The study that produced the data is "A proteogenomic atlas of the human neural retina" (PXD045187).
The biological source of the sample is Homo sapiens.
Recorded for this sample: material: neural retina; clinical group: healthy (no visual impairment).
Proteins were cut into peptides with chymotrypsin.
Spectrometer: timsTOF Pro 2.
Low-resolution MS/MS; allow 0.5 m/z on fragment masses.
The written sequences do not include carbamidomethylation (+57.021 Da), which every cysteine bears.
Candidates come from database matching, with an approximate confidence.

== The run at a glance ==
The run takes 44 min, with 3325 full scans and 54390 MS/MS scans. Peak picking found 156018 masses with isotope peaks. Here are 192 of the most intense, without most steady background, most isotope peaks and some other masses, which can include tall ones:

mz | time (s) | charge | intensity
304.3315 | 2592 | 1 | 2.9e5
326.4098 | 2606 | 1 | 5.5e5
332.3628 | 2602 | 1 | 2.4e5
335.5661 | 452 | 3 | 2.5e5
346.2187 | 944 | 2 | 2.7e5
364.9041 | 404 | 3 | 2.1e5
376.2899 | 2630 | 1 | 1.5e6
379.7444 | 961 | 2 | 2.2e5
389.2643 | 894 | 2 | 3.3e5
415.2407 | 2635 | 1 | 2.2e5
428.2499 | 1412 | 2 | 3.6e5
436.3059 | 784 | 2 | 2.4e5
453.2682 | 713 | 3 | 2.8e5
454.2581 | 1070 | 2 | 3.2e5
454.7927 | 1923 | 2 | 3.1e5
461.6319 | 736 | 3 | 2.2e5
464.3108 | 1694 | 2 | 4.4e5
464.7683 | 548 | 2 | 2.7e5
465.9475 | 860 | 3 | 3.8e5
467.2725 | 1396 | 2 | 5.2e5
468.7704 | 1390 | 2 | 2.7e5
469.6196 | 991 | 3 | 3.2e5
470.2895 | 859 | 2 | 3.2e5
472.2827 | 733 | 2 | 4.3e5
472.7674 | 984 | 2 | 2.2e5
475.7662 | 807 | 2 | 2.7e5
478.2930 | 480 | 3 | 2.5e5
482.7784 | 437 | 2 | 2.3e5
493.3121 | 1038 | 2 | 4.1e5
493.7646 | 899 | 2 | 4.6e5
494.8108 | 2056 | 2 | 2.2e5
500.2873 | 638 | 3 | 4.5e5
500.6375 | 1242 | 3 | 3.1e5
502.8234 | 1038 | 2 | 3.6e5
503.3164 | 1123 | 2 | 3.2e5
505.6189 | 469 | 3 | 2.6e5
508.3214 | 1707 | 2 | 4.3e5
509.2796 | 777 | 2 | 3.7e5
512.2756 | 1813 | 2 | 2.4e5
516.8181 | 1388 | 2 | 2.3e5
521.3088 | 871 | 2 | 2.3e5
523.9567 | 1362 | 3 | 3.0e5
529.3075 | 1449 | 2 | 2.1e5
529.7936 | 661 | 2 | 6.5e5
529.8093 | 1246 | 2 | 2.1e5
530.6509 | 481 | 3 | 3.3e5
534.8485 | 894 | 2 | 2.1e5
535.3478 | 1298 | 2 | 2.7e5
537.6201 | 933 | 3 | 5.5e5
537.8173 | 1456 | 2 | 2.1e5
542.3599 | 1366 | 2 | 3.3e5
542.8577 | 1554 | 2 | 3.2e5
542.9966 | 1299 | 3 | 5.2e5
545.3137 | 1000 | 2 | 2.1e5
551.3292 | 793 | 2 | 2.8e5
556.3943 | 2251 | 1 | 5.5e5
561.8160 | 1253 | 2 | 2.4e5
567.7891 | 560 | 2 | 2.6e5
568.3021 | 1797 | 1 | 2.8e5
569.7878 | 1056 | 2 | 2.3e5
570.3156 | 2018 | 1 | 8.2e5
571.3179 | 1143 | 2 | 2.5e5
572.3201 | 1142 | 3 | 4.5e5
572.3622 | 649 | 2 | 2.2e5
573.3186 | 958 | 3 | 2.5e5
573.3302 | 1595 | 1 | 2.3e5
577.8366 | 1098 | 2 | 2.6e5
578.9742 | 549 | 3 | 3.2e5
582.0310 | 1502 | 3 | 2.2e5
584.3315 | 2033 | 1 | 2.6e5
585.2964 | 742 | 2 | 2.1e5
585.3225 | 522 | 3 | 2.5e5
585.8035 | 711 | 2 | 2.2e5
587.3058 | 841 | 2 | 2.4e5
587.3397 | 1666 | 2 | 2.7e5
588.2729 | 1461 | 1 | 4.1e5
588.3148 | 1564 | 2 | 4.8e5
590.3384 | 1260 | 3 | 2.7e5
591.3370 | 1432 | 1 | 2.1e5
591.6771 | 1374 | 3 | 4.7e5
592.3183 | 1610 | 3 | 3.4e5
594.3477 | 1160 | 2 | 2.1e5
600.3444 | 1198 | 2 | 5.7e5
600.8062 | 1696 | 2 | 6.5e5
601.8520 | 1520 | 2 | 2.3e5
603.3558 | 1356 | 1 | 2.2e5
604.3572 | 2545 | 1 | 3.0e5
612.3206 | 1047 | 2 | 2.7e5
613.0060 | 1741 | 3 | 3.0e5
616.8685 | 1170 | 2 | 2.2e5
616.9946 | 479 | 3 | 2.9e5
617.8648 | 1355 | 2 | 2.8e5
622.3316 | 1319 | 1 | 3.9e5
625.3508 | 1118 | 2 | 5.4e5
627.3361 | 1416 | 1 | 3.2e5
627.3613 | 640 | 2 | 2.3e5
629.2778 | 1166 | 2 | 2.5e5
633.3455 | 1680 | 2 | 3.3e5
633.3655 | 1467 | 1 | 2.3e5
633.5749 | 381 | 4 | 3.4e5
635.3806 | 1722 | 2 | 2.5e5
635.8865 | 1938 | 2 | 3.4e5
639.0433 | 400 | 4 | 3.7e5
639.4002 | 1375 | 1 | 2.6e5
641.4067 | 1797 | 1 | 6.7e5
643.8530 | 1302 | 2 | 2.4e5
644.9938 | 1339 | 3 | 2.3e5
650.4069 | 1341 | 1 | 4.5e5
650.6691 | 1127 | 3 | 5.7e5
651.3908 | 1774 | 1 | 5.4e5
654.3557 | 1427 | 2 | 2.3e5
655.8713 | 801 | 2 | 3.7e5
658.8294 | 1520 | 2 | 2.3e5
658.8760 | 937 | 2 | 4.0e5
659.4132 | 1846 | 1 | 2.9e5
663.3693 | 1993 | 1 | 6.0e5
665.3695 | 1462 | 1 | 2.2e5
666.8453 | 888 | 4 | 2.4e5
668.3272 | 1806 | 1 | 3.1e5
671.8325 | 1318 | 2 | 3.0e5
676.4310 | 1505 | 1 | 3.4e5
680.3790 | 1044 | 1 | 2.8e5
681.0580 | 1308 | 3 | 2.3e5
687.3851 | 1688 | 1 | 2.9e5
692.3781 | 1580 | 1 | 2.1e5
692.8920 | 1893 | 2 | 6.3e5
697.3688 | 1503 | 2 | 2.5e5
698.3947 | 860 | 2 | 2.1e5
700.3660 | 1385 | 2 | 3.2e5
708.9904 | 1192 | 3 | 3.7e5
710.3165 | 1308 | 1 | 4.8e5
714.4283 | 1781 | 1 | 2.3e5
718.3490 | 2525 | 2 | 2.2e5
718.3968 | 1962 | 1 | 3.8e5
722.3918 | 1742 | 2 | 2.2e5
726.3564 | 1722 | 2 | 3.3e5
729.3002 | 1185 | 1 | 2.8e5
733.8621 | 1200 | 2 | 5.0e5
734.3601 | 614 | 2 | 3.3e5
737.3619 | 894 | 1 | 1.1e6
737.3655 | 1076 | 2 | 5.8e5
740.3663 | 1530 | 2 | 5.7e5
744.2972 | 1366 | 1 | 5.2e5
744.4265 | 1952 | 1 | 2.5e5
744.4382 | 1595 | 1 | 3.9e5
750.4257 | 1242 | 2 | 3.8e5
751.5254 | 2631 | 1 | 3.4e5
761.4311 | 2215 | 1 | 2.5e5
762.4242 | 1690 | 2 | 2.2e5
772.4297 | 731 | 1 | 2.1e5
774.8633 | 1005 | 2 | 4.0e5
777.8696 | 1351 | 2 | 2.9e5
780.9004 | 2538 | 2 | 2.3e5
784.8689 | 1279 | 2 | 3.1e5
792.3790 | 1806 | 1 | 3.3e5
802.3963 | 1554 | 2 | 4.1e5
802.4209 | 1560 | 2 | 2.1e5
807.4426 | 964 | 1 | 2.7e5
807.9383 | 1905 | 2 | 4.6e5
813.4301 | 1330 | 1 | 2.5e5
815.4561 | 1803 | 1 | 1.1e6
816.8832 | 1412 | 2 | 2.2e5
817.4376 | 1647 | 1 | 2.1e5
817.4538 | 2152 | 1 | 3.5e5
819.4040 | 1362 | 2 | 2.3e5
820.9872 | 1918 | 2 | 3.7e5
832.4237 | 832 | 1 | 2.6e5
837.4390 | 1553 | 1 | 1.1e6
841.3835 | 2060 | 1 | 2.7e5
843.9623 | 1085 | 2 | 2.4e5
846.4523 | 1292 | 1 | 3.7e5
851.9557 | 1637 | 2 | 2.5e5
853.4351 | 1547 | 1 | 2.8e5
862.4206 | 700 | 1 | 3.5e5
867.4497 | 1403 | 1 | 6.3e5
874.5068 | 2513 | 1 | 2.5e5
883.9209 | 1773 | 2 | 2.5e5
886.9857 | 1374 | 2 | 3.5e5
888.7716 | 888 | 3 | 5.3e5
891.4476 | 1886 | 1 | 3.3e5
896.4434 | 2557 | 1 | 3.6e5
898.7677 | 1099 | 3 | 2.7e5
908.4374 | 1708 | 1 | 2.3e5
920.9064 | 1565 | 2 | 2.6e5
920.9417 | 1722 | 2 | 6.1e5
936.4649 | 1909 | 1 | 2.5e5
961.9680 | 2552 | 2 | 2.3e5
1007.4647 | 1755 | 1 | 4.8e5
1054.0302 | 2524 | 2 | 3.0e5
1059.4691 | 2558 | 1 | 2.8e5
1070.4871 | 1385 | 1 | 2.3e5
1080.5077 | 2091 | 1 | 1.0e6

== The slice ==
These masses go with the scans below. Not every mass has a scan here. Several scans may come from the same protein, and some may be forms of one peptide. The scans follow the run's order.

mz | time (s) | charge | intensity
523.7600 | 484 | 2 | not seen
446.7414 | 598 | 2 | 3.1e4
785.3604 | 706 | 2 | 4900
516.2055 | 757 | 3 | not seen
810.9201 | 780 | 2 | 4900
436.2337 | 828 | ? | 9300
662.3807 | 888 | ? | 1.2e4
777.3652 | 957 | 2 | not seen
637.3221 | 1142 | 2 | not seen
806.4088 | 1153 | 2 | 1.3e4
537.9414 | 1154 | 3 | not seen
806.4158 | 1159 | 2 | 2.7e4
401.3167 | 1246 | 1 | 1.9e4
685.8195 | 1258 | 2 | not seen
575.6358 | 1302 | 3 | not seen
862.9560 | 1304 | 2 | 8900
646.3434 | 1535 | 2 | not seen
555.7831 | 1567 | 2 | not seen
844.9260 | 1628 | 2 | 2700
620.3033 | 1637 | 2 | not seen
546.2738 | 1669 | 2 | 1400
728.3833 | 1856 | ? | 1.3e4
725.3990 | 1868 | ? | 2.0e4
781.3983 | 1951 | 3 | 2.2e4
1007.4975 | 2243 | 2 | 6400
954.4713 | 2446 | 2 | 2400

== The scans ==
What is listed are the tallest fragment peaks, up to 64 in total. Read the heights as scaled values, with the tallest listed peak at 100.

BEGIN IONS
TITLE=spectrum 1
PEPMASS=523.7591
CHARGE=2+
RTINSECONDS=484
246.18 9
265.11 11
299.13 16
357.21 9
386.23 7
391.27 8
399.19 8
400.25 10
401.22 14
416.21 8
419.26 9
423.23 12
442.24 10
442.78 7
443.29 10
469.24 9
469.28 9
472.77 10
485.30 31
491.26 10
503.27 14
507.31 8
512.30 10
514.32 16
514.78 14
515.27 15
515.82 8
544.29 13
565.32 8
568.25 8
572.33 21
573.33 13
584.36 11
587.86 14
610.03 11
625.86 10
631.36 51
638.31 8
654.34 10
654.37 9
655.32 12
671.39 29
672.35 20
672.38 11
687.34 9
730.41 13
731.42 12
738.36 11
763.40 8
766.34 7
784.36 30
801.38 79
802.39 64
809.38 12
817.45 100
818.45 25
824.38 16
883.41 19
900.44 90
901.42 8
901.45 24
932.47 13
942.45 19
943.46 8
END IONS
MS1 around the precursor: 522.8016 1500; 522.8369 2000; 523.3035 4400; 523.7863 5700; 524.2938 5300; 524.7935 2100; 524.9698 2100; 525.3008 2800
Ion assignments: 817.45 = y7, 900.44 = b8, 801.38 = b7, 631.36 = y5, 784.36 = b7-NH3, 818.45 = y7 isotope, 883.41 = b8-NH3, 299.13 = b3-H2O, 503.27 = y4, 514.78 = prec-H2O++, 730.41 = y6, 932.47 = y8, 544.29 = b5, 655.32 = b6-NH3, 654.34 = b6-H2O, 246.18 = y2, 901.42 = b8 isotope, 399.19 = b4-NH3, 416.21 = b4
Interpretation: NDSVKQEVQ (99%)
Source protein: Dihydropyrimidinase-related protein 3 (DPYSL3, Q14195)

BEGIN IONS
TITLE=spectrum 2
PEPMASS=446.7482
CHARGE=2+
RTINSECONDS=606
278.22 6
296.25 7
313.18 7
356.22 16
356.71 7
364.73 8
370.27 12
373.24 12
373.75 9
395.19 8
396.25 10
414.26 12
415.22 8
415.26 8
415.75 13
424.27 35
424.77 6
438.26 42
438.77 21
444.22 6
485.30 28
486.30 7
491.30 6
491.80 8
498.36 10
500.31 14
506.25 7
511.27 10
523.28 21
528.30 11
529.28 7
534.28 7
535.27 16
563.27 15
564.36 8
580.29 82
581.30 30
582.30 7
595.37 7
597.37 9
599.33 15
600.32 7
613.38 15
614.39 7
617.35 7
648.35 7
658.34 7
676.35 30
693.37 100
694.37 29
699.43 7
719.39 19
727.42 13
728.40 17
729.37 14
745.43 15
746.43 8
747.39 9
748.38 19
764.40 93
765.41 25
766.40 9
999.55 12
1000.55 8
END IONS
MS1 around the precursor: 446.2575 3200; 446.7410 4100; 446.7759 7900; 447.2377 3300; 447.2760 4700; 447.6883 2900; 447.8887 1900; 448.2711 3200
Ion assignments: 693.37 = y6, 764.40 = y7, 580.29 = y5, 676.35 = y6-NH3, 581.30 = y5 isotope, 694.37 = y6 isotope, 765.41 = y7 isotope, 523.28 = y4, 613.38 = b6, 563.27 = y5-NH3, 727.42 = b7, 370.27 = b4, 498.36 = b5, 747.39 = y7-NH3, 395.19 = y3, 614.39 = b6 isotope, 296.25 = b3-NH3, 506.25 = y4-NH3, 595.37 = b6-H2O, 313.18 = b3, 699.43 = a7
Interpretation: KAIGKDNF (99%)
Source protein: Dihydropyrimidinase-related protein 3 (DPYSL3, Q14195)

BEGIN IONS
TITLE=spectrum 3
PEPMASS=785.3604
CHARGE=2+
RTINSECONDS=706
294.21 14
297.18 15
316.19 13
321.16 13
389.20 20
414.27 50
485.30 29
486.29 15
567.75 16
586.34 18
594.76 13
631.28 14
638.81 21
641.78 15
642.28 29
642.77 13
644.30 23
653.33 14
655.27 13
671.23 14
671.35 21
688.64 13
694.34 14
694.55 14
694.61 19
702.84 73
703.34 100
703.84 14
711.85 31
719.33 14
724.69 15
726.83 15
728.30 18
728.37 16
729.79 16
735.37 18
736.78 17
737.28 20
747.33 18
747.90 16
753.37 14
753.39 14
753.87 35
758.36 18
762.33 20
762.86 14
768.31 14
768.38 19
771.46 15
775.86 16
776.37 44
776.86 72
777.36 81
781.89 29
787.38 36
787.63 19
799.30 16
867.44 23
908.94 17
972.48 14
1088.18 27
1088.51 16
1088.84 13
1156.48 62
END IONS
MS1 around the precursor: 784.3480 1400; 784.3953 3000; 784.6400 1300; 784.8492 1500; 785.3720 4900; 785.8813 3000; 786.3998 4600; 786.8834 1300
Ion assignments: 702.84 = b13++, 1156.48 = y10, 414.27 = b4, 776.37 = prec-H2O++, 485.30 = b5, 586.34 = b6, 799.30 = y6, 771.46 = b8, 297.18 = b3-H2O, 753.37 = b8-H2O, 294.21 = y2
Interpretation: DKAVATGKM[Oxidation]DENQF (99%)
Source protein: Dihydropyrimidinase-related protein 3 (DPYSL3, Q14195) (or a close relative)

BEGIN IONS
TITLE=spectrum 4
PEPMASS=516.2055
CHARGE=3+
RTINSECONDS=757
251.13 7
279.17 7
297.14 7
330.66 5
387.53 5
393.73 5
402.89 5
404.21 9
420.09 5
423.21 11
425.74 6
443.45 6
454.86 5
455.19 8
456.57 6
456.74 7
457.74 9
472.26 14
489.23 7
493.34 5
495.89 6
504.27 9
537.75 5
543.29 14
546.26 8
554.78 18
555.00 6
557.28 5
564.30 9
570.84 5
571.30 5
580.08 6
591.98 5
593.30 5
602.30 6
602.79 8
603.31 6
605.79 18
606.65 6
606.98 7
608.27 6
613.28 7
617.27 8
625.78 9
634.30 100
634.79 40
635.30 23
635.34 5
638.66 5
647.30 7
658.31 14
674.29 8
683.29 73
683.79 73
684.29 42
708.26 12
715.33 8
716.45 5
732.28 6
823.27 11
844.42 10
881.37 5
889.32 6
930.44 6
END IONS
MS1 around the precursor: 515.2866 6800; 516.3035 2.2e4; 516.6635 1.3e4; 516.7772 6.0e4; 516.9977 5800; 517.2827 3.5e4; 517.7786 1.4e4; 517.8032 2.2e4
Ion assignments: 683.29 = b11++, 543.29 = b4, 472.26 = b3, 658.31 = b5, 625.78 = b10++, 455.19 = b3-NH3, 674.29 = b11-H2O++, 715.33 = b6, 297.14 = y2, 889.32 = y7, 930.44 = b8
Interpretation: REWADGKSCCDY (99%)
Source protein: Dihydropyrimidinase-related protein 3 (DPYSL3, Q14195)

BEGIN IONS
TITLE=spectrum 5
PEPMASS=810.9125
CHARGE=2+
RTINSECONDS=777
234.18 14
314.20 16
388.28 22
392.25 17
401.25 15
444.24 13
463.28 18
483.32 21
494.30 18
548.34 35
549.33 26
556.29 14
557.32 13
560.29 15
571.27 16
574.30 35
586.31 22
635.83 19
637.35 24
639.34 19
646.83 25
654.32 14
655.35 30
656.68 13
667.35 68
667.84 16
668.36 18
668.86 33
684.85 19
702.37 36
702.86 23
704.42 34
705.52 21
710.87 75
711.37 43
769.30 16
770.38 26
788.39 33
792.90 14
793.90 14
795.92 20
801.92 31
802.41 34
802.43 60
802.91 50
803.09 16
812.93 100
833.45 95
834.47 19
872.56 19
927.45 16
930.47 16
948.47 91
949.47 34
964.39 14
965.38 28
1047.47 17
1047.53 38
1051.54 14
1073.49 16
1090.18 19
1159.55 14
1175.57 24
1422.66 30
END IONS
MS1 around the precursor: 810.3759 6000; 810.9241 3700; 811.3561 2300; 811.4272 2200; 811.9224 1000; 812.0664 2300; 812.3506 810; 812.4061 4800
Ion assignments: 833.45 = y8, 948.47 = y9, 710.87 = y14++, 667.35 = y13++, 1047.53 = y10, 548.34 = y5, 574.30 = b6, 949.47 = y9 isotope, 704.42 = y7, 788.39 = b8, 801.92 = prec-H2O++, 655.35 = b7-H2O, 770.38 = b8-H2O, 1175.57 = y11, 834.47 = y8 isotope, 392.25 = y4, 1073.49 = b11, 930.47 = y9-H2O, 234.18 = y2, 556.29 = b6-H2O
Interpretation: SLSGTQVDEGVRSASK (99%)
Source protein: Dihydropyrimidinase-related protein 3 (DPYSL3, Q14195)

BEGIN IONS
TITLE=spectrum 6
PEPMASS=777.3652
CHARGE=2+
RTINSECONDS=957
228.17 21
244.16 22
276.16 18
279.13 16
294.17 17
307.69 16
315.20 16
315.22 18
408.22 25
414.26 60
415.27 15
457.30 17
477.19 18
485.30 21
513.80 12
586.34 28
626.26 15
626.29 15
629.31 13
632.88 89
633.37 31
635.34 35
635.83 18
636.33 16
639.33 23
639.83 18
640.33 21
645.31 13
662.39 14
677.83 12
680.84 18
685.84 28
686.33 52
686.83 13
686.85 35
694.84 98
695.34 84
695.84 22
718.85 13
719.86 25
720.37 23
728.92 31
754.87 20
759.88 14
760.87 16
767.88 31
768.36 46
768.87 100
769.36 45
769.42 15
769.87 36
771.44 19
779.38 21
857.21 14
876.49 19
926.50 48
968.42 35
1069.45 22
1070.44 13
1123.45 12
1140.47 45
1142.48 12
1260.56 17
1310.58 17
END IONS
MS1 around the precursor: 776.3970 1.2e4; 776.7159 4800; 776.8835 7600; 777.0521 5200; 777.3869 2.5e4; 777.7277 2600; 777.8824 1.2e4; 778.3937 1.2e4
Against scan 3, the neutral mass is about 15.99 Da lighter. Recurring here: scan 3's b4, b5, b6, b8 and y2. Moved by the same mass, divided by the ion's charge: that scan's b13++ to 694.84, y10 to 1140.47.
Ion assignments: 694.84 = b13++, 414.26 = b4, 768.36 = prec-H2O++, 1140.47 = y10, 968.42 = y8, 586.34 = b6, 408.22 = y3, 719.86 = y13++, 1069.45 = y9, 244.16 = b2, 485.30 = b5, 771.44 = b8, 276.16 = y2-H2O, 315.22 = b3, 1310.58 = y12, 457.30 = a5, 294.17 = y2, 1260.56 = b12, 626.26 = b7-NH3, 415.27 = b4 isotope, 1070.44 = y9 isotope, 1123.45 = y10-NH3
Interpretation: DKAVATGKMDENQF (99%)
Source protein: Dihydropyrimidinase-related protein 3 (DPYSL3, Q14195) (or a close relative)

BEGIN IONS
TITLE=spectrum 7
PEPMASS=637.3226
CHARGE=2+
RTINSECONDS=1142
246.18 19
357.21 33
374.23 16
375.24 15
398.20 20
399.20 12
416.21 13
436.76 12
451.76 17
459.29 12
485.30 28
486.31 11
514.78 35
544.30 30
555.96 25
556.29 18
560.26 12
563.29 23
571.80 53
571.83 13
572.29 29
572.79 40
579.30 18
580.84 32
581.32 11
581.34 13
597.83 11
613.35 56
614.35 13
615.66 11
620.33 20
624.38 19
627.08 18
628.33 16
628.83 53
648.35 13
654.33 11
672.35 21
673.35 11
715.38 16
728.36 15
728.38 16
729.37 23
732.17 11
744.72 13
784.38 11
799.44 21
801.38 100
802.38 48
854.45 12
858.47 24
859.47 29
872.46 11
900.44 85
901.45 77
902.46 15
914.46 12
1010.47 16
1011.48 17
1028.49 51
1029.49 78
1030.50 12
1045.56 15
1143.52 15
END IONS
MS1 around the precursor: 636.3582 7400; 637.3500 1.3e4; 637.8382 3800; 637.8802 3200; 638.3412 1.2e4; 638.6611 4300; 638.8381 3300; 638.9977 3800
Relative to scan 1, this peptide measures about 227.13 Da heavier. Shared peaks include that scan's b4, b5, b7 and b8. Moved by the same mass: that scan's y5 to 858.47 (y7 here).
Ion assignments: 801.38 = b7, 900.44 = b8, 571.80 = b10++, 1028.49 = b9, 802.38 = b7 isotope, 514.78 = b9++, 357.21 = y3-NH3, 544.30 = b5, 858.47 = y7, 672.35 = b6, 398.20 = b4-H2O, 246.18 = y2, 1011.48 = b9-NH3, 374.23 = y3, 628.33 = prec-H2O++, 1010.47 = b9-H2O, 416.21 = b4, 784.38 = b7-NH3, 872.46 = a8, 654.33 = b6-H2O, 673.35 = b6 isotope
Interpretation: NDSVKQEVQNL (99%)
Source protein: Dihydropyrimidinase-related protein 3 (DPYSL3, Q14195)

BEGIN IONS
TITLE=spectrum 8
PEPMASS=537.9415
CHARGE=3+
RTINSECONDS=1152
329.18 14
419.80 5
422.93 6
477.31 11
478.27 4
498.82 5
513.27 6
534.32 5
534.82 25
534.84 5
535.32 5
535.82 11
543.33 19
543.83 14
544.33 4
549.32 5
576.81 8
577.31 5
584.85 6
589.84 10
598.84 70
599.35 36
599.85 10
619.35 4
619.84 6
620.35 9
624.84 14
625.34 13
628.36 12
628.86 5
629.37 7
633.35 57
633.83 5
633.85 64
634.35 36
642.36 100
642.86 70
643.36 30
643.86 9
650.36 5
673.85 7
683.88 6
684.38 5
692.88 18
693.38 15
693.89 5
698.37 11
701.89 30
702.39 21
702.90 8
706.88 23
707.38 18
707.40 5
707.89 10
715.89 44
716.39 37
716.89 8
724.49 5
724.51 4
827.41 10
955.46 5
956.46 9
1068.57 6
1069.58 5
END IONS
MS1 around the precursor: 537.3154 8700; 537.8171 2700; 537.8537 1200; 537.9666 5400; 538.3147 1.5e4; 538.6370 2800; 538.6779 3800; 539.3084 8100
Ion assignments: 642.36 = b12++, 598.84 = b11++, 633.35 = b12-H2O++, 715.89 = b13++, 534.82 = b10++, 706.88 = b13-H2O++, 329.18 = y2, 625.34 = b6, 477.31 = b9++, 589.84 = b11-H2O++, 1068.57 = b10, 1069.58 = b10 isotope, 628.86 = y10++, 419.80 = b8++, 724.49 = b7
Interpretation: IKGGRIVNDDQSFY (99%)
Source protein: Dihydropyrimidinase-related protein 3 (DPYSL3, Q14195)

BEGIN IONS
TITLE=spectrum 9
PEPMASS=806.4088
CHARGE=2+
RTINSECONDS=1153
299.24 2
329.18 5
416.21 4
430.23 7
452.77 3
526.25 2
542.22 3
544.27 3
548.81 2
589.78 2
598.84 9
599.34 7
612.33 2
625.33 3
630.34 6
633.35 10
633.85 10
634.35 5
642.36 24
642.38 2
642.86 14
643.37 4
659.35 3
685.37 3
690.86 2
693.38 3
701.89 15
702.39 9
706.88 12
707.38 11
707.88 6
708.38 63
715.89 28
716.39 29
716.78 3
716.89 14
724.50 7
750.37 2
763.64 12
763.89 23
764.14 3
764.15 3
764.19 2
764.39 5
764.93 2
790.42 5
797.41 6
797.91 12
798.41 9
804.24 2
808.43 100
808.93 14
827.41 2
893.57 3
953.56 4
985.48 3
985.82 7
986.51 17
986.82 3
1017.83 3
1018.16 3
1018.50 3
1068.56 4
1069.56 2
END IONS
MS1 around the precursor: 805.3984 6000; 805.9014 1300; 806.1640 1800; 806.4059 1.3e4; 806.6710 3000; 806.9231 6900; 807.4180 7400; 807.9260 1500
Same neutral mass as scan 8, in a different charge state and at about the same time. The peaks in common include scan 8's b6, b7, b10, b11++, b13++ and y2.
Ion assignments: 715.89 = b13++, 642.36 = b12++ or y5-NH3, 707.38 = b7-NH3, 598.84 = b11++, 724.50 = b7, 329.18 = y2, 416.21 = y3, 953.56 = b9, 1068.56 = b10, 659.35 = y5, 625.33 = b6, 544.27 = y4, 299.24 = b3, 526.25 = y4-H2O, 1069.56 = b10 isotope
Interpretation: IKGGRIVNDDQSFY (99%)
Source protein: Dihydropyrimidinase-related protein 3 (DPYSL3, Q14195)

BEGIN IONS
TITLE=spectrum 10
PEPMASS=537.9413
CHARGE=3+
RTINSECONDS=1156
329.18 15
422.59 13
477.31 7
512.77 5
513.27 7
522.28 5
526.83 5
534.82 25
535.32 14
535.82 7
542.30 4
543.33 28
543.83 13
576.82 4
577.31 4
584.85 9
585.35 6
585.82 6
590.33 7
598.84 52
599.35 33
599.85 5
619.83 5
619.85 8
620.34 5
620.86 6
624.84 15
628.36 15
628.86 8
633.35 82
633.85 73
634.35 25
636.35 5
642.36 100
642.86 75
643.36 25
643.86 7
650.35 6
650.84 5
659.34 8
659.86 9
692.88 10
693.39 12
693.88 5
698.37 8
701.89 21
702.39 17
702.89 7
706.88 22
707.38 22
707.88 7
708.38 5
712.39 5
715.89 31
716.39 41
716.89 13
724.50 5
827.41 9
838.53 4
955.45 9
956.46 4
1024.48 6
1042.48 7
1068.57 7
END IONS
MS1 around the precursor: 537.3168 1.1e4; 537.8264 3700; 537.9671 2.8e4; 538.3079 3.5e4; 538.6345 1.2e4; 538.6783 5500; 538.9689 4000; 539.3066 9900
Same precursor as scan 8 and at about the same time. Shared peaks include that scan's b9++, b10, b10++, b11++, b12++, b13++, y2 and y10++.
Ion assignments: 642.36 = b12++, 633.35 = b12-H2O++, 598.84 = b11++, 715.89 = b13++, 534.82 = b10++, 706.88 = b13-H2O++, 329.18 = y2, 659.34 = y5, 619.85 = y10-H2O++, 628.86 = y10++, 1068.57 = b10, 477.31 = b9++, 724.50 = b7, 838.53 = b8
Interpretation: IKGGRIVNDDQSFY (99%)
Source protein: Dihydropyrimidinase-related protein 3 (DPYSL3, Q14195)

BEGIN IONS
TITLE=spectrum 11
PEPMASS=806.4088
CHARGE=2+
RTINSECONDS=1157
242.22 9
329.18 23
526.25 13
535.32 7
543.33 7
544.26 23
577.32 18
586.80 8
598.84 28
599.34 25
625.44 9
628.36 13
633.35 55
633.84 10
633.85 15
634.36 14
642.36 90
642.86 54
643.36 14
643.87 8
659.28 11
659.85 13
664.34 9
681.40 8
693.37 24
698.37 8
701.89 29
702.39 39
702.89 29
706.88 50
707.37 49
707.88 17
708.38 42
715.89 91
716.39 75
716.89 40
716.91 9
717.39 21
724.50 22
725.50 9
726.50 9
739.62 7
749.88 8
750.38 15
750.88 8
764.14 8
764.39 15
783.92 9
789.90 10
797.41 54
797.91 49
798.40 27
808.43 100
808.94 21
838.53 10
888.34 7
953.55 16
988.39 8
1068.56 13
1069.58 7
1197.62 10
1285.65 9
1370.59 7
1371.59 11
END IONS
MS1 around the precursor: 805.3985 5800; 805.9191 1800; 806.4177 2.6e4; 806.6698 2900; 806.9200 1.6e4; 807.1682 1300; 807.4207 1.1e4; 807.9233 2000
The same precursor as scan 9 and at about the same time. The peaks in common include scan 9's b7, b9, b10, b11++, b13++, y2, y4 and y5.
Ion assignments: 715.89 = b13++, 642.36 = b12++ or y5-NH3, 797.41 = prec-H2O++, 598.84 = b11++, 329.18 = y2, 544.26 = y4, 724.50 = b7, 953.55 = b9, 526.25 = y4-H2O, 1068.56 = b10, 659.28 = y5, 838.53 = b8, 625.44 = b6, 725.50 = b7 isotope, 242.22 = b2, 749.88 = y13++, 1370.59 = y12, 1069.58 = b10 isotope, 888.34 = y7
Interpretation: IKGGRIVNDDQSFY (99%)
Source protein: Dihydropyrimidinase-related protein 3 (DPYSL3, Q14195)

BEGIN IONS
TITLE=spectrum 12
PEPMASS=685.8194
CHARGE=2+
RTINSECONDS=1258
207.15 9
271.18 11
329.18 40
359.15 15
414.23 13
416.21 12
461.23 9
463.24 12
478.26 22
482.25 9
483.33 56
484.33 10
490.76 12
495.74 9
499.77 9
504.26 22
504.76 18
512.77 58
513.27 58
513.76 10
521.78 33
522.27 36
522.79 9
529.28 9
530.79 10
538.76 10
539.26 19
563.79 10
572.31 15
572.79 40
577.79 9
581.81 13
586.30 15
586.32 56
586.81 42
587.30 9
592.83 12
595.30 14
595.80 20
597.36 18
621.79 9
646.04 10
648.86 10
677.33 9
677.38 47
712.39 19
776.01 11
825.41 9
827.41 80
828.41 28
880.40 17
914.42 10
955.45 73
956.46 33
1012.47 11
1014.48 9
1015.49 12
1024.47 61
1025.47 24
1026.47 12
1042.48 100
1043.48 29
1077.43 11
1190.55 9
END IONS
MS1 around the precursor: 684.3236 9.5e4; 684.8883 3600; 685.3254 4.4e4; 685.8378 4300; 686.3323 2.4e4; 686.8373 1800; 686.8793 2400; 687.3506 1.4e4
Compared with scan 10, this peptide measures about 241.18 Da lighter. Recurring here: that scan's y2. Shifted by that mass, divided by the ion's charge: that scan's b7 to 483.33 (b5 here), b8 to 597.36 (b6 here), b10 to 827.41 (b8 here), b12++ to 521.78 (b10++ here).
Ion assignments: 1042.48 = b10, 827.41 = b8, 955.45 = b9, 1024.47 = b10-H2O, 483.33 = b5, 329.18 = y2, 521.78 = b10++, 956.46 = b9 isotope, 1043.48 = b10 isotope, 828.41 = b8 isotope, 712.39 = b7, 597.36 = b6, 416.21 = y3, 271.18 = b3, 484.33 = b5 isotope, 1014.48 = a10
Interpretation: GGRIVNDDQSFY (99%)
Source protein: Dihydropyrimidinase-related protein 3 (DPYSL3, Q14195) (or a close relative)

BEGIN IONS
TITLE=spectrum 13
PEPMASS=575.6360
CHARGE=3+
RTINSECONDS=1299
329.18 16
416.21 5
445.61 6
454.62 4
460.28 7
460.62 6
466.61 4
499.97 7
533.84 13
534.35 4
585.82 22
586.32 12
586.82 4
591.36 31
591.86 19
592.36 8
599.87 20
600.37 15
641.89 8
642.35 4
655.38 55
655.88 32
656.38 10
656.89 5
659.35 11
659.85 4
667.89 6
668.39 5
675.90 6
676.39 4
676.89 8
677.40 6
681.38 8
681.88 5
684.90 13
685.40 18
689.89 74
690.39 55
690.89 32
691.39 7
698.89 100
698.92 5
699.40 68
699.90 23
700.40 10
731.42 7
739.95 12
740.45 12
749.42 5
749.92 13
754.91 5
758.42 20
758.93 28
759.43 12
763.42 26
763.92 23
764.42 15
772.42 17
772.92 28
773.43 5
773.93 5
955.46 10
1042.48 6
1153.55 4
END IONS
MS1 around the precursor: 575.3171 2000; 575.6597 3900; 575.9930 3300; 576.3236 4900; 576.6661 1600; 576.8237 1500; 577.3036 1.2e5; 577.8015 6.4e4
Compared with scan 9, this peptide measures about 113.08 Da heavier. Shared peaks include that scan's y2, y3 and y5. Moved by the same mass, divided by the ion's charge: that scan's b11++ to 655.38 (b12++ here), b13++ to 772.42 (b14++ here).
Ion assignments: 698.89 = b13++, 689.89 = b13-H2O++, 655.38 = b12++, 591.36 = b11++, 763.42 = b14-H2O++, 772.42 = b14++, 329.18 = y2, 749.92 = y13++, 533.84 = b10++, 659.35 = y5, 676.89 = y12-H2O++, 416.21 = y3
Interpretation: LIKGGRIVNDDQSFY (99%)
Source protein: Dihydropyrimidinase-related protein 3 (DPYSL3, Q14195)

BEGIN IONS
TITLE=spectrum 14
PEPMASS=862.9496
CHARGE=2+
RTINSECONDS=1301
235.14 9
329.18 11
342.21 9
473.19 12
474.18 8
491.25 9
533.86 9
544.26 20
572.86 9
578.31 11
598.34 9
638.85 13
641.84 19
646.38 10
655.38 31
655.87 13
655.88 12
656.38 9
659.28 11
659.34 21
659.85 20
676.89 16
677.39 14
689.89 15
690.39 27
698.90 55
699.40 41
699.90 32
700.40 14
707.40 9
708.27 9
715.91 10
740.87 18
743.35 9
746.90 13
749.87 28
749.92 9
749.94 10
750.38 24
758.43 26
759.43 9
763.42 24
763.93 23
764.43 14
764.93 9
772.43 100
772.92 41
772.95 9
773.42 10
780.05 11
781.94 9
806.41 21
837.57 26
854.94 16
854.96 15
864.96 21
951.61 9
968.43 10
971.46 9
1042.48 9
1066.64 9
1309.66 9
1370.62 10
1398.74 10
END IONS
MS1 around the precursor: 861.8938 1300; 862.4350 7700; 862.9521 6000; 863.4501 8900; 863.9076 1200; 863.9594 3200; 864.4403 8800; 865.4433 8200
The same neutral mass as scan 13, at another charge and at about the same time. Shared peaks include that scan's b12++, b13++, b14++, y2, y5 and y13++.
Ion assignments: 772.43 = b14++, 698.90 = b13++, 655.38 = b12++, 749.87 = y13++, 837.57 = b8, 659.34 = y5, 806.41 = y14++, 544.26 = y4, 329.18 = y2, 1370.62 = y12, 1309.66 = b12, 951.61 = b9, 1066.64 = b10
Interpretation: LIKGGRIVNDDQSFY (99%)
Source protein: Dihydropyrimidinase-related protein 3 (DPYSL3, Q14195)

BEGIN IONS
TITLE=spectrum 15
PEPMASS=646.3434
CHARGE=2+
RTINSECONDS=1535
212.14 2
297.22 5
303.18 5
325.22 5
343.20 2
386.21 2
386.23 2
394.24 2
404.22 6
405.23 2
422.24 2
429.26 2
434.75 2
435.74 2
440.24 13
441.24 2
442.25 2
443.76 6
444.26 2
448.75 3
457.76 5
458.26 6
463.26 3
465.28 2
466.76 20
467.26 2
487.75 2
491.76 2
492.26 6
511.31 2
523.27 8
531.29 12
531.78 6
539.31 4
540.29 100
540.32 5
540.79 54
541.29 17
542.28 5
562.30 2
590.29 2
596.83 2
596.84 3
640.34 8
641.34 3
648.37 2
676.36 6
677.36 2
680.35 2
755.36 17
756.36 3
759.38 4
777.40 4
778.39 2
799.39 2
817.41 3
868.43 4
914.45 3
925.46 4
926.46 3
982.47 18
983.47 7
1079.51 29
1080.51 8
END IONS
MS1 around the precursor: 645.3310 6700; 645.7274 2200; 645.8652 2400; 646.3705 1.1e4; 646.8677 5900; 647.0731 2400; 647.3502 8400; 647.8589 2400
Ion assignments: 540.29 = y10++, 1079.51 = y10, 982.47 = y9, 541.29 = y4, 755.36 = y6, 531.29 = y10-H2O++, 640.34 = y5, 1080.51 = y10 isotope, 523.27 = y4-H2O, 983.47 = y9 isotope, 404.22 = y3, 303.18 = y2, 542.28 = y4 isotope, 925.46 = y8, 868.43 = y7, 463.26 = y8++, 926.46 = y8 isotope, 756.36 = y6 isotope, 596.84 = y11++, 641.34 = y5 isotope, 386.21 = y3-H2O, 434.75 = y7++, 405.23 = y3 isotope, 491.76 = y9++
Interpretation: VIPGGIDVHTHF (99%)
Source protein: Dihydropyrimidinase-related protein 3 (DPYSL3, Q14195)

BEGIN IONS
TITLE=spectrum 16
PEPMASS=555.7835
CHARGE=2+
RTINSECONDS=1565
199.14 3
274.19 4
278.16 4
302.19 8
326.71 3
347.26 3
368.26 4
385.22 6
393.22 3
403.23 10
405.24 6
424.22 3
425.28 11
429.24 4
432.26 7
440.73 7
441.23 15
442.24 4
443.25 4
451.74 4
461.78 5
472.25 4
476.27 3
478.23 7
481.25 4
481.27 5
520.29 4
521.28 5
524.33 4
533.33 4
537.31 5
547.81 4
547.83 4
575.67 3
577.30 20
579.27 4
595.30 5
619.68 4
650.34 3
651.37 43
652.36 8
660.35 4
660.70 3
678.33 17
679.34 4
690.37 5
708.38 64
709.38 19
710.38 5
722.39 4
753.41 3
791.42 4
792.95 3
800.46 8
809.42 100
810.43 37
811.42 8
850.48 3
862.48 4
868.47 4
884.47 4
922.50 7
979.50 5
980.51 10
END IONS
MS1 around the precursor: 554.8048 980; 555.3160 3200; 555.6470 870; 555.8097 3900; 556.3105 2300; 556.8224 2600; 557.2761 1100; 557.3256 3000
Ion assignments: 809.42 = y8, 708.38 = y7, 651.37 = y6, 810.43 = y8 isotope, 709.38 = y7 isotope, 425.28 = y4, 403.23 = b4, 652.36 = y6 isotope, 302.19 = b3, 922.50 = y9, 405.24 = y8++, 385.22 = b4-H2O, 461.78 = y9++, 690.37 = y7-H2O, 368.26 = y3, 274.19 = a3, 791.42 = y8-H2O, 862.48 = b9-H2O
Interpretation: MGITGPEGHVL (99%)
Source protein: Dihydropyrimidinase-related protein 3 (DPYSL3, Q14195)

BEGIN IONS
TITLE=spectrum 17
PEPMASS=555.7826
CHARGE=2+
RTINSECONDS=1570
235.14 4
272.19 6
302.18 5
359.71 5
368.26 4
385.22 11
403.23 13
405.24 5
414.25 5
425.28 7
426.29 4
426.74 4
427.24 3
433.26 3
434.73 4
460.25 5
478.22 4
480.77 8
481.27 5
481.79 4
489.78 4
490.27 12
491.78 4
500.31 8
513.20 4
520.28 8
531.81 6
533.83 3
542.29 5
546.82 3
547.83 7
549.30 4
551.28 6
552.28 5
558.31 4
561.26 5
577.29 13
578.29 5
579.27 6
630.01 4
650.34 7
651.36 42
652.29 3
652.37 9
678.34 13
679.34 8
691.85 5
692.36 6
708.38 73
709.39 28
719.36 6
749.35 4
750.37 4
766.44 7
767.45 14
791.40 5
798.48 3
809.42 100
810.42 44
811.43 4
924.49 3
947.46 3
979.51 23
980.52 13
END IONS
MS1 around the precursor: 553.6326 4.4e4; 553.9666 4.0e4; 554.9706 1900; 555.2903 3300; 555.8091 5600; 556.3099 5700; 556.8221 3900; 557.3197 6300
The same precursor as scan 16 and at about the same time. The peaks in common include scan 16's b3, b4, y3, y4, y6, y7 and y8.
Ion assignments: 809.42 = y8, 708.38 = y7, 810.42 = y8 isotope, 651.36 = y6, 709.39 = y7 isotope, 979.51 = y10 or b10, 403.23 = b4, 490.27 = y10++ or b10++, 385.22 = b4-H2O, 425.28 = y4, 460.25 = b5, 791.40 = y8-H2O, 302.18 = b3, 368.26 = y3, 652.29 = y6 isotope
Interpretation: MGITGPEGHVL (99%)
Source protein: Dihydropyrimidinase-related protein 3 (DPYSL3, Q14195)

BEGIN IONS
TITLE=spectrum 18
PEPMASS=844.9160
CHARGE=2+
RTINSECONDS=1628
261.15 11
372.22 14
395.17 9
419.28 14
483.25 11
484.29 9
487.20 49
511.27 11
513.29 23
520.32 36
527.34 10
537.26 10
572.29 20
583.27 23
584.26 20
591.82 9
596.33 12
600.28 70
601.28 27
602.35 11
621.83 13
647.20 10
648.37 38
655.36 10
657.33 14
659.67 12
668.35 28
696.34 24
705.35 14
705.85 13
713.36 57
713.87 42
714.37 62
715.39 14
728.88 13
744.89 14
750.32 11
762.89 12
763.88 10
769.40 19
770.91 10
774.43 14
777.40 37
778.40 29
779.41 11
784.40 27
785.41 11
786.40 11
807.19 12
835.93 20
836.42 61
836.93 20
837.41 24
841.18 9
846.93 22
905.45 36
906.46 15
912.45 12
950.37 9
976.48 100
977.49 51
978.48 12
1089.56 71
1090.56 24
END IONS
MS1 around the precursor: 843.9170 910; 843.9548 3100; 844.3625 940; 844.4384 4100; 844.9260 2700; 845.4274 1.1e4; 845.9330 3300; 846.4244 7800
Ion assignments: 976.48 = y8, 1089.56 = y9, 600.28 = b6, 713.36 = b7, 977.49 = y8 isotope, 487.20 = b5, 713.87 = b13++, 648.37 = y5, 777.40 = y6, 520.32 = y4, 905.45 = y7, 784.40 = b8, 601.28 = b6 isotope, 1090.56 = y9 isotope, 696.34 = b7-NH3, 583.27 = b6-NH3, 835.93 = prec-H2O++, 572.29 = a6, 906.46 = y7 isotope, 419.28 = y3, 744.89 = y13++, 372.22 = b4, 912.45 = b9, 785.41 = b8 isotope
Interpretation: AENGDIIAQEQTRML (99%)
Source protein: Dihydropyrimidinase-related protein 3 (DPYSL3, Q14195)

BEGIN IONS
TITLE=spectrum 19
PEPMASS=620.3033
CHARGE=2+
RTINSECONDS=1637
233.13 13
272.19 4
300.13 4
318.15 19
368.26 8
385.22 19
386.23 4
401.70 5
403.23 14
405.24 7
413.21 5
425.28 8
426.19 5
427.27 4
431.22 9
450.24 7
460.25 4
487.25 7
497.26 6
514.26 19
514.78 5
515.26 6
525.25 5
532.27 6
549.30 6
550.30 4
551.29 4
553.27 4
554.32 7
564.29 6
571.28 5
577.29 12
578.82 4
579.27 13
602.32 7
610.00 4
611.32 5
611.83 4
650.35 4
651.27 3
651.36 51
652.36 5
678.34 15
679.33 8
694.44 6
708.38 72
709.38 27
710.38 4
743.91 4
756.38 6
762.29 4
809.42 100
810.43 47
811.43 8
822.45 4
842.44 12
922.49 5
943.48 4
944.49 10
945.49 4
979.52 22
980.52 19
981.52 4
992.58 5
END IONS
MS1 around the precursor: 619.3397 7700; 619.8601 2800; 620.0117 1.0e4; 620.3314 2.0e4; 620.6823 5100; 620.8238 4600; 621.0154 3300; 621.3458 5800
Relative to scan 16, this peptide measures about 129.04 Da heavier. Recurring here: scan 16's y3, y4, y6, y7, y8, y8++ and y9. Moved by the same mass: that scan's b3 to 431.22 (b4 here), b4 to 532.27 (b5 here).
Ion assignments: 809.42 = y8, 708.38 = y7, 651.36 = y6, 810.43 = y8 isotope, 709.38 = y7 isotope, 979.52 = y10, 514.26 = b5-H2O, 318.15 = b3, 403.23 = a4, 233.13 = a2, 431.22 = b4, 368.26 = y3, 425.28 = y4, 405.24 = y8++, 554.32 = y5, 532.27 = b5, 922.49 = y9, 571.28 = b6-H2O, 652.36 = y6 isotope, 413.21 = b4-H2O, 300.13 = b3-H2O
Interpretation: EMGITGPEGHVL (99%)
Source protein: Dihydropyrimidinase-related protein 3 (DPYSL3, Q14195)

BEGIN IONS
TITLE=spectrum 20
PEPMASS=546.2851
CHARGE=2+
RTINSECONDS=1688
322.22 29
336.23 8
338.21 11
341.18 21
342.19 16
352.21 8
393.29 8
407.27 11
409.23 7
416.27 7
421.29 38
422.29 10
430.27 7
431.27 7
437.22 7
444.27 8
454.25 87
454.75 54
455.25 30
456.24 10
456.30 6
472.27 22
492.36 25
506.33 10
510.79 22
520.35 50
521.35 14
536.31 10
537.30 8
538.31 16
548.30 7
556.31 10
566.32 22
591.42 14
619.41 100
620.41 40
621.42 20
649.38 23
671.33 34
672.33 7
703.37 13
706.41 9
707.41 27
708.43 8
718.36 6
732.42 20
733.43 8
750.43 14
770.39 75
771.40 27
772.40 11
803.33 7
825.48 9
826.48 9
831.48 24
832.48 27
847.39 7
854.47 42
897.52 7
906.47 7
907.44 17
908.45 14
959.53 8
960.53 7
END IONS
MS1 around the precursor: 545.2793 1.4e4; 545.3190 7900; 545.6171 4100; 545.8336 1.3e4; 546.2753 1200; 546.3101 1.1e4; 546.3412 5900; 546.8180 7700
Ion assignments: 454.25 = y7++, 770.39 = y6, 421.29 = b4, 671.33 = y5, 322.22 = b3, 771.40 = y6 isotope, 649.38 = b6, 510.79 = y8++, 732.42 = b7-H2O, 907.44 = y7, 342.19 = y2, 750.43 = b7, 536.31 = b5, 556.31 = y4, 422.29 = b4 isotope, 733.43 = b7-H2O isotope, 336.23 = y5++, 393.29 = a4, 444.27 = b8++, 672.33 = y5 isotope
Interpretation: ALHVDITHW (99%)
Source protein: Dihydropyrimidinase-related protein 3 (DPYSL3, Q14195)

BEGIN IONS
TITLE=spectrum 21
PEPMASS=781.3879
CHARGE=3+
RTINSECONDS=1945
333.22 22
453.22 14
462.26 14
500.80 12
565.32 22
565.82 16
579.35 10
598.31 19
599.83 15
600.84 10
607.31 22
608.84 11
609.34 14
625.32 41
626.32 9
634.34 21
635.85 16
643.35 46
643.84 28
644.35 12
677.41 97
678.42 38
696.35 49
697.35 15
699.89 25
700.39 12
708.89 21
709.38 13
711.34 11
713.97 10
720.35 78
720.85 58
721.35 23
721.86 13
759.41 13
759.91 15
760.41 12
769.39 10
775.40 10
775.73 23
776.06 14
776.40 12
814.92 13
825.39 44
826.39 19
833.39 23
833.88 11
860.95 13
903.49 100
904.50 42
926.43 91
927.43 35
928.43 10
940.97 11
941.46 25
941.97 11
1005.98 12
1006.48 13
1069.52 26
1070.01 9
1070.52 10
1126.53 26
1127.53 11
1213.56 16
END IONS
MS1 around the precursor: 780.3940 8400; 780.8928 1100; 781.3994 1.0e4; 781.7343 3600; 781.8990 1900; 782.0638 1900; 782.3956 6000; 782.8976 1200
Ion assignments: 903.49 = b8, 677.41 = b6, 926.43 = y7, 720.35 = y12++, 696.35 = y5, 643.35 = b12-H2O++, 825.39 = y6, 904.50 = b8 isotope, 625.32 = y4, 678.42 = b6 isotope, 927.43 = y7 isotope, 1069.52 = b19++, 1126.53 = y9, 941.46 = b17++, 699.89 = b13-H2O++, 833.39 = y14++, 607.31 = y10++ or y4-H2O, 333.22 = y2, 565.32 = b10++, 708.89 = b13++, 826.39 = y6 isotope, 1213.56 = y10, 697.35 = y5 isotope, 599.83 = b11-H2O++, 462.26 = y3, 759.41 = b14++, 814.92 = b15-H2O++, 500.80 = b9++, 1005.98 = b18++, 1127.53 = y9 isotope, 608.84 = b11++, 775.40 = prec-H2O+++, 626.32 = y4 isotope
Interpretation: IIDHVVPEPESSLTEAYEKW (99%)
Source protein: Dihydropyrimidinase-related protein 3 (DPYSL3, Q14195)

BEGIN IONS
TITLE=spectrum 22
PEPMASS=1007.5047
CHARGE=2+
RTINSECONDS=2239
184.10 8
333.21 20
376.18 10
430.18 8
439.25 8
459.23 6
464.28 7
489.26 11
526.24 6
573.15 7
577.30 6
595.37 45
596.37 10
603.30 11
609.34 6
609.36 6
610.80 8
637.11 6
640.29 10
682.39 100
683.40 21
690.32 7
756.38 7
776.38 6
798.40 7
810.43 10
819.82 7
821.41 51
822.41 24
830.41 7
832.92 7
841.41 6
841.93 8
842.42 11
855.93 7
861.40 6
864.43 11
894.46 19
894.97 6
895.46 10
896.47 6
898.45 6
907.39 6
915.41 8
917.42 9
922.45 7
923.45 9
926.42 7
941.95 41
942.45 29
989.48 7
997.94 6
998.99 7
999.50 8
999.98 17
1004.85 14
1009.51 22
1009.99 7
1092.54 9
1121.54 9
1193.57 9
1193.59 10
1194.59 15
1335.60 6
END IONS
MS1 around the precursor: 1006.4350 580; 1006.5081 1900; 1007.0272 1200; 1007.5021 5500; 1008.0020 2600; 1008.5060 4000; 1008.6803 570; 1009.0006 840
Ion assignments: 682.39 = b7, 821.41 = y7, 595.37 = b6, 822.41 = y7 isotope, 683.40 = b7 isotope, 333.21 = y3, 894.46 = b9, 596.37 = b6 isotope, 1193.59 = b12, 1092.54 = b11, 184.10 = b2-NH3, 922.45 = y8, 464.28 = b5-H2O, 609.34 = y5, 577.30 = b6-H2O
Interpretation: VTSPPLSPDPTTPDYINSL (90%)
Source protein: Dihydropyrimidinase-related protein 3 (DPYSL3, Q14195)

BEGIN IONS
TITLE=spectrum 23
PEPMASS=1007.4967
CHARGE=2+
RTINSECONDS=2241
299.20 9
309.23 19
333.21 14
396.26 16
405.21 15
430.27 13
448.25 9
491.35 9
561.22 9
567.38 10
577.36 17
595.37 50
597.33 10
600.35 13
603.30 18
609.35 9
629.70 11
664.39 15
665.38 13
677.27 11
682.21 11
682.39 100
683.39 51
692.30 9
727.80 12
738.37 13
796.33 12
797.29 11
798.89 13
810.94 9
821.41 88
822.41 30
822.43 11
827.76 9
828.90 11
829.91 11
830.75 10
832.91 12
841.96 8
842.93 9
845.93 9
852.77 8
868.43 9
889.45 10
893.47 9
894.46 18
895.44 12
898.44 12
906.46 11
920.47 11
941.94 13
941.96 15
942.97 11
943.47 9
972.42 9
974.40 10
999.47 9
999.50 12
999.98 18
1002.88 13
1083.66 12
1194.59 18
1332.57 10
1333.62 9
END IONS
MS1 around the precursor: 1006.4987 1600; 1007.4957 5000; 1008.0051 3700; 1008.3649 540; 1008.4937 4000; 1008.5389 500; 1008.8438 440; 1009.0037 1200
The same precursor as scan 22 and at about the same time. The peaks in common include that scan's b6, b7, b9, y3, y5 and y7.
Ion assignments: 682.39 = b7, 821.41 = y7, 683.39 = b7 isotope, 595.37 = b6, 822.41 = y7 isotope, 894.46 = b9, 577.36 = b6-H2O, 664.39 = b7-H2O, 333.21 = y3, 895.44 = b9 isotope, 1332.57 = y12, 567.38 = a6, 609.35 = y5, 1333.62 = y12 isotope
Interpretation: VTSPPLSPDPTTPDYINSL (90%)
Source protein: Dihydropyrimidinase-related protein 3 (DPYSL3, Q14195)

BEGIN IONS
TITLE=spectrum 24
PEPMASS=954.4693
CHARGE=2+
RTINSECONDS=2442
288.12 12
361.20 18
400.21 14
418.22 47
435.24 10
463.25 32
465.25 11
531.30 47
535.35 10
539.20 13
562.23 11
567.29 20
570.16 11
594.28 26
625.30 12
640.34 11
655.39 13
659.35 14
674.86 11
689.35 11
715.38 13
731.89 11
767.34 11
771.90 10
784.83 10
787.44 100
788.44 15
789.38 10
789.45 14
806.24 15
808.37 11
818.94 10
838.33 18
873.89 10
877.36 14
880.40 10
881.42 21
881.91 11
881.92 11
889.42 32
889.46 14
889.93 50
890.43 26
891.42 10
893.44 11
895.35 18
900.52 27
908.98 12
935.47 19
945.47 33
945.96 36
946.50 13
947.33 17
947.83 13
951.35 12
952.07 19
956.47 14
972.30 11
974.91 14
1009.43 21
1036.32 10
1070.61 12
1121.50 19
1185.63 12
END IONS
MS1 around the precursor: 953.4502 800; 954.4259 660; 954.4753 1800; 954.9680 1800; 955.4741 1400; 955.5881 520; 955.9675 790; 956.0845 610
Ion assignments: 787.44 = y7, 531.30 = y5, 418.22 = y4, 945.96 = prec-H2O++, 463.25 = b4, 889.42 = b16++, 900.52 = y8, 594.28 = b5, 1121.50 = b10, 361.20 = y3, 838.33 = b7, 895.35 = b8, 788.44 = y7 isotope, 400.21 = y4-H2O, 877.36 = b8-H2O, 659.35 = y6, 1070.61 = y10, 1185.63 = y11, 435.24 = a4
Interpretation: ADIYMEDGLIKQIGDNL (99%)
Source protein: Dihydropyrimidinase-related protein 3 (DPYSL3, Q14195)

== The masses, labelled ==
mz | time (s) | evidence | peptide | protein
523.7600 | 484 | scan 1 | NDSVKQEVQ | DPYSL3
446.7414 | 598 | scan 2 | KAIGKDNF | DPYSL3
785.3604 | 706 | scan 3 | DKAVATGKM[Oxidation]DENQF | DPYSL3 (or a close relative)
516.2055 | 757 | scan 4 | REWADGKSCCDY | DPYSL3
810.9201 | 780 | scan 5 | SLSGTQVDEGVRSASK | DPYSL3
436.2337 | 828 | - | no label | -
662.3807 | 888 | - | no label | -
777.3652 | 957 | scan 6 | DKAVATGKMDENQF | DPYSL3 (or a close relative)
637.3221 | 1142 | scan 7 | NDSVKQEVQNL | DPYSL3
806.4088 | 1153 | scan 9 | IKGGRIVNDDQSFY | DPYSL3
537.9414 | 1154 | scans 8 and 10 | IKGGRIVNDDQSFY | DPYSL3
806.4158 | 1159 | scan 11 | IKGGRIVNDDQSFY | DPYSL3
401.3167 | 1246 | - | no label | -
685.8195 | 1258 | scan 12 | GGRIVNDDQSFY | DPYSL3 (or a close relative)
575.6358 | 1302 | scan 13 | LIKGGRIVNDDQSFY | DPYSL3
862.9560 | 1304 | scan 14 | LIKGGRIVNDDQSFY | DPYSL3
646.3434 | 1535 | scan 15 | VIPGGIDVHTHF | DPYSL3
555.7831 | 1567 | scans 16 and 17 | MGITGPEGHVL | DPYSL3
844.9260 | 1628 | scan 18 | AENGDIIAQEQTRML | DPYSL3
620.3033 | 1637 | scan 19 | EMGITGPEGHVL | DPYSL3
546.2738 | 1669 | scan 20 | ALHVDITHW | DPYSL3
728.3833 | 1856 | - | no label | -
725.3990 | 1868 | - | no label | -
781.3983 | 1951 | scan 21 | IIDHVVPEPESSLTEAYEKW | DPYSL3
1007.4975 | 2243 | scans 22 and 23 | VTSPPLSPDPTTPDYINSL | DPYSL3
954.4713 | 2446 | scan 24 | ADIYMEDGLIKQIGDNL | DPYSL3

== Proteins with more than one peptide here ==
- Scans 1, 2, 3, 4, 5, 6, 7, 8, 9, 10, 11, 12, 13, 14, 15, 16, 17, 18, 19, 20, 21, 22, 23 and 24: 17 peptides of Dihydropyrimidinase-related protein 3 (DPYSL3, Q14195). These scans cover residues 18-49, 65-76, 104-155, 199-225, 302-320, 341-348, 367-380 and 539-554 of its 570 residues. 2 of the peptides could also come from a close relative.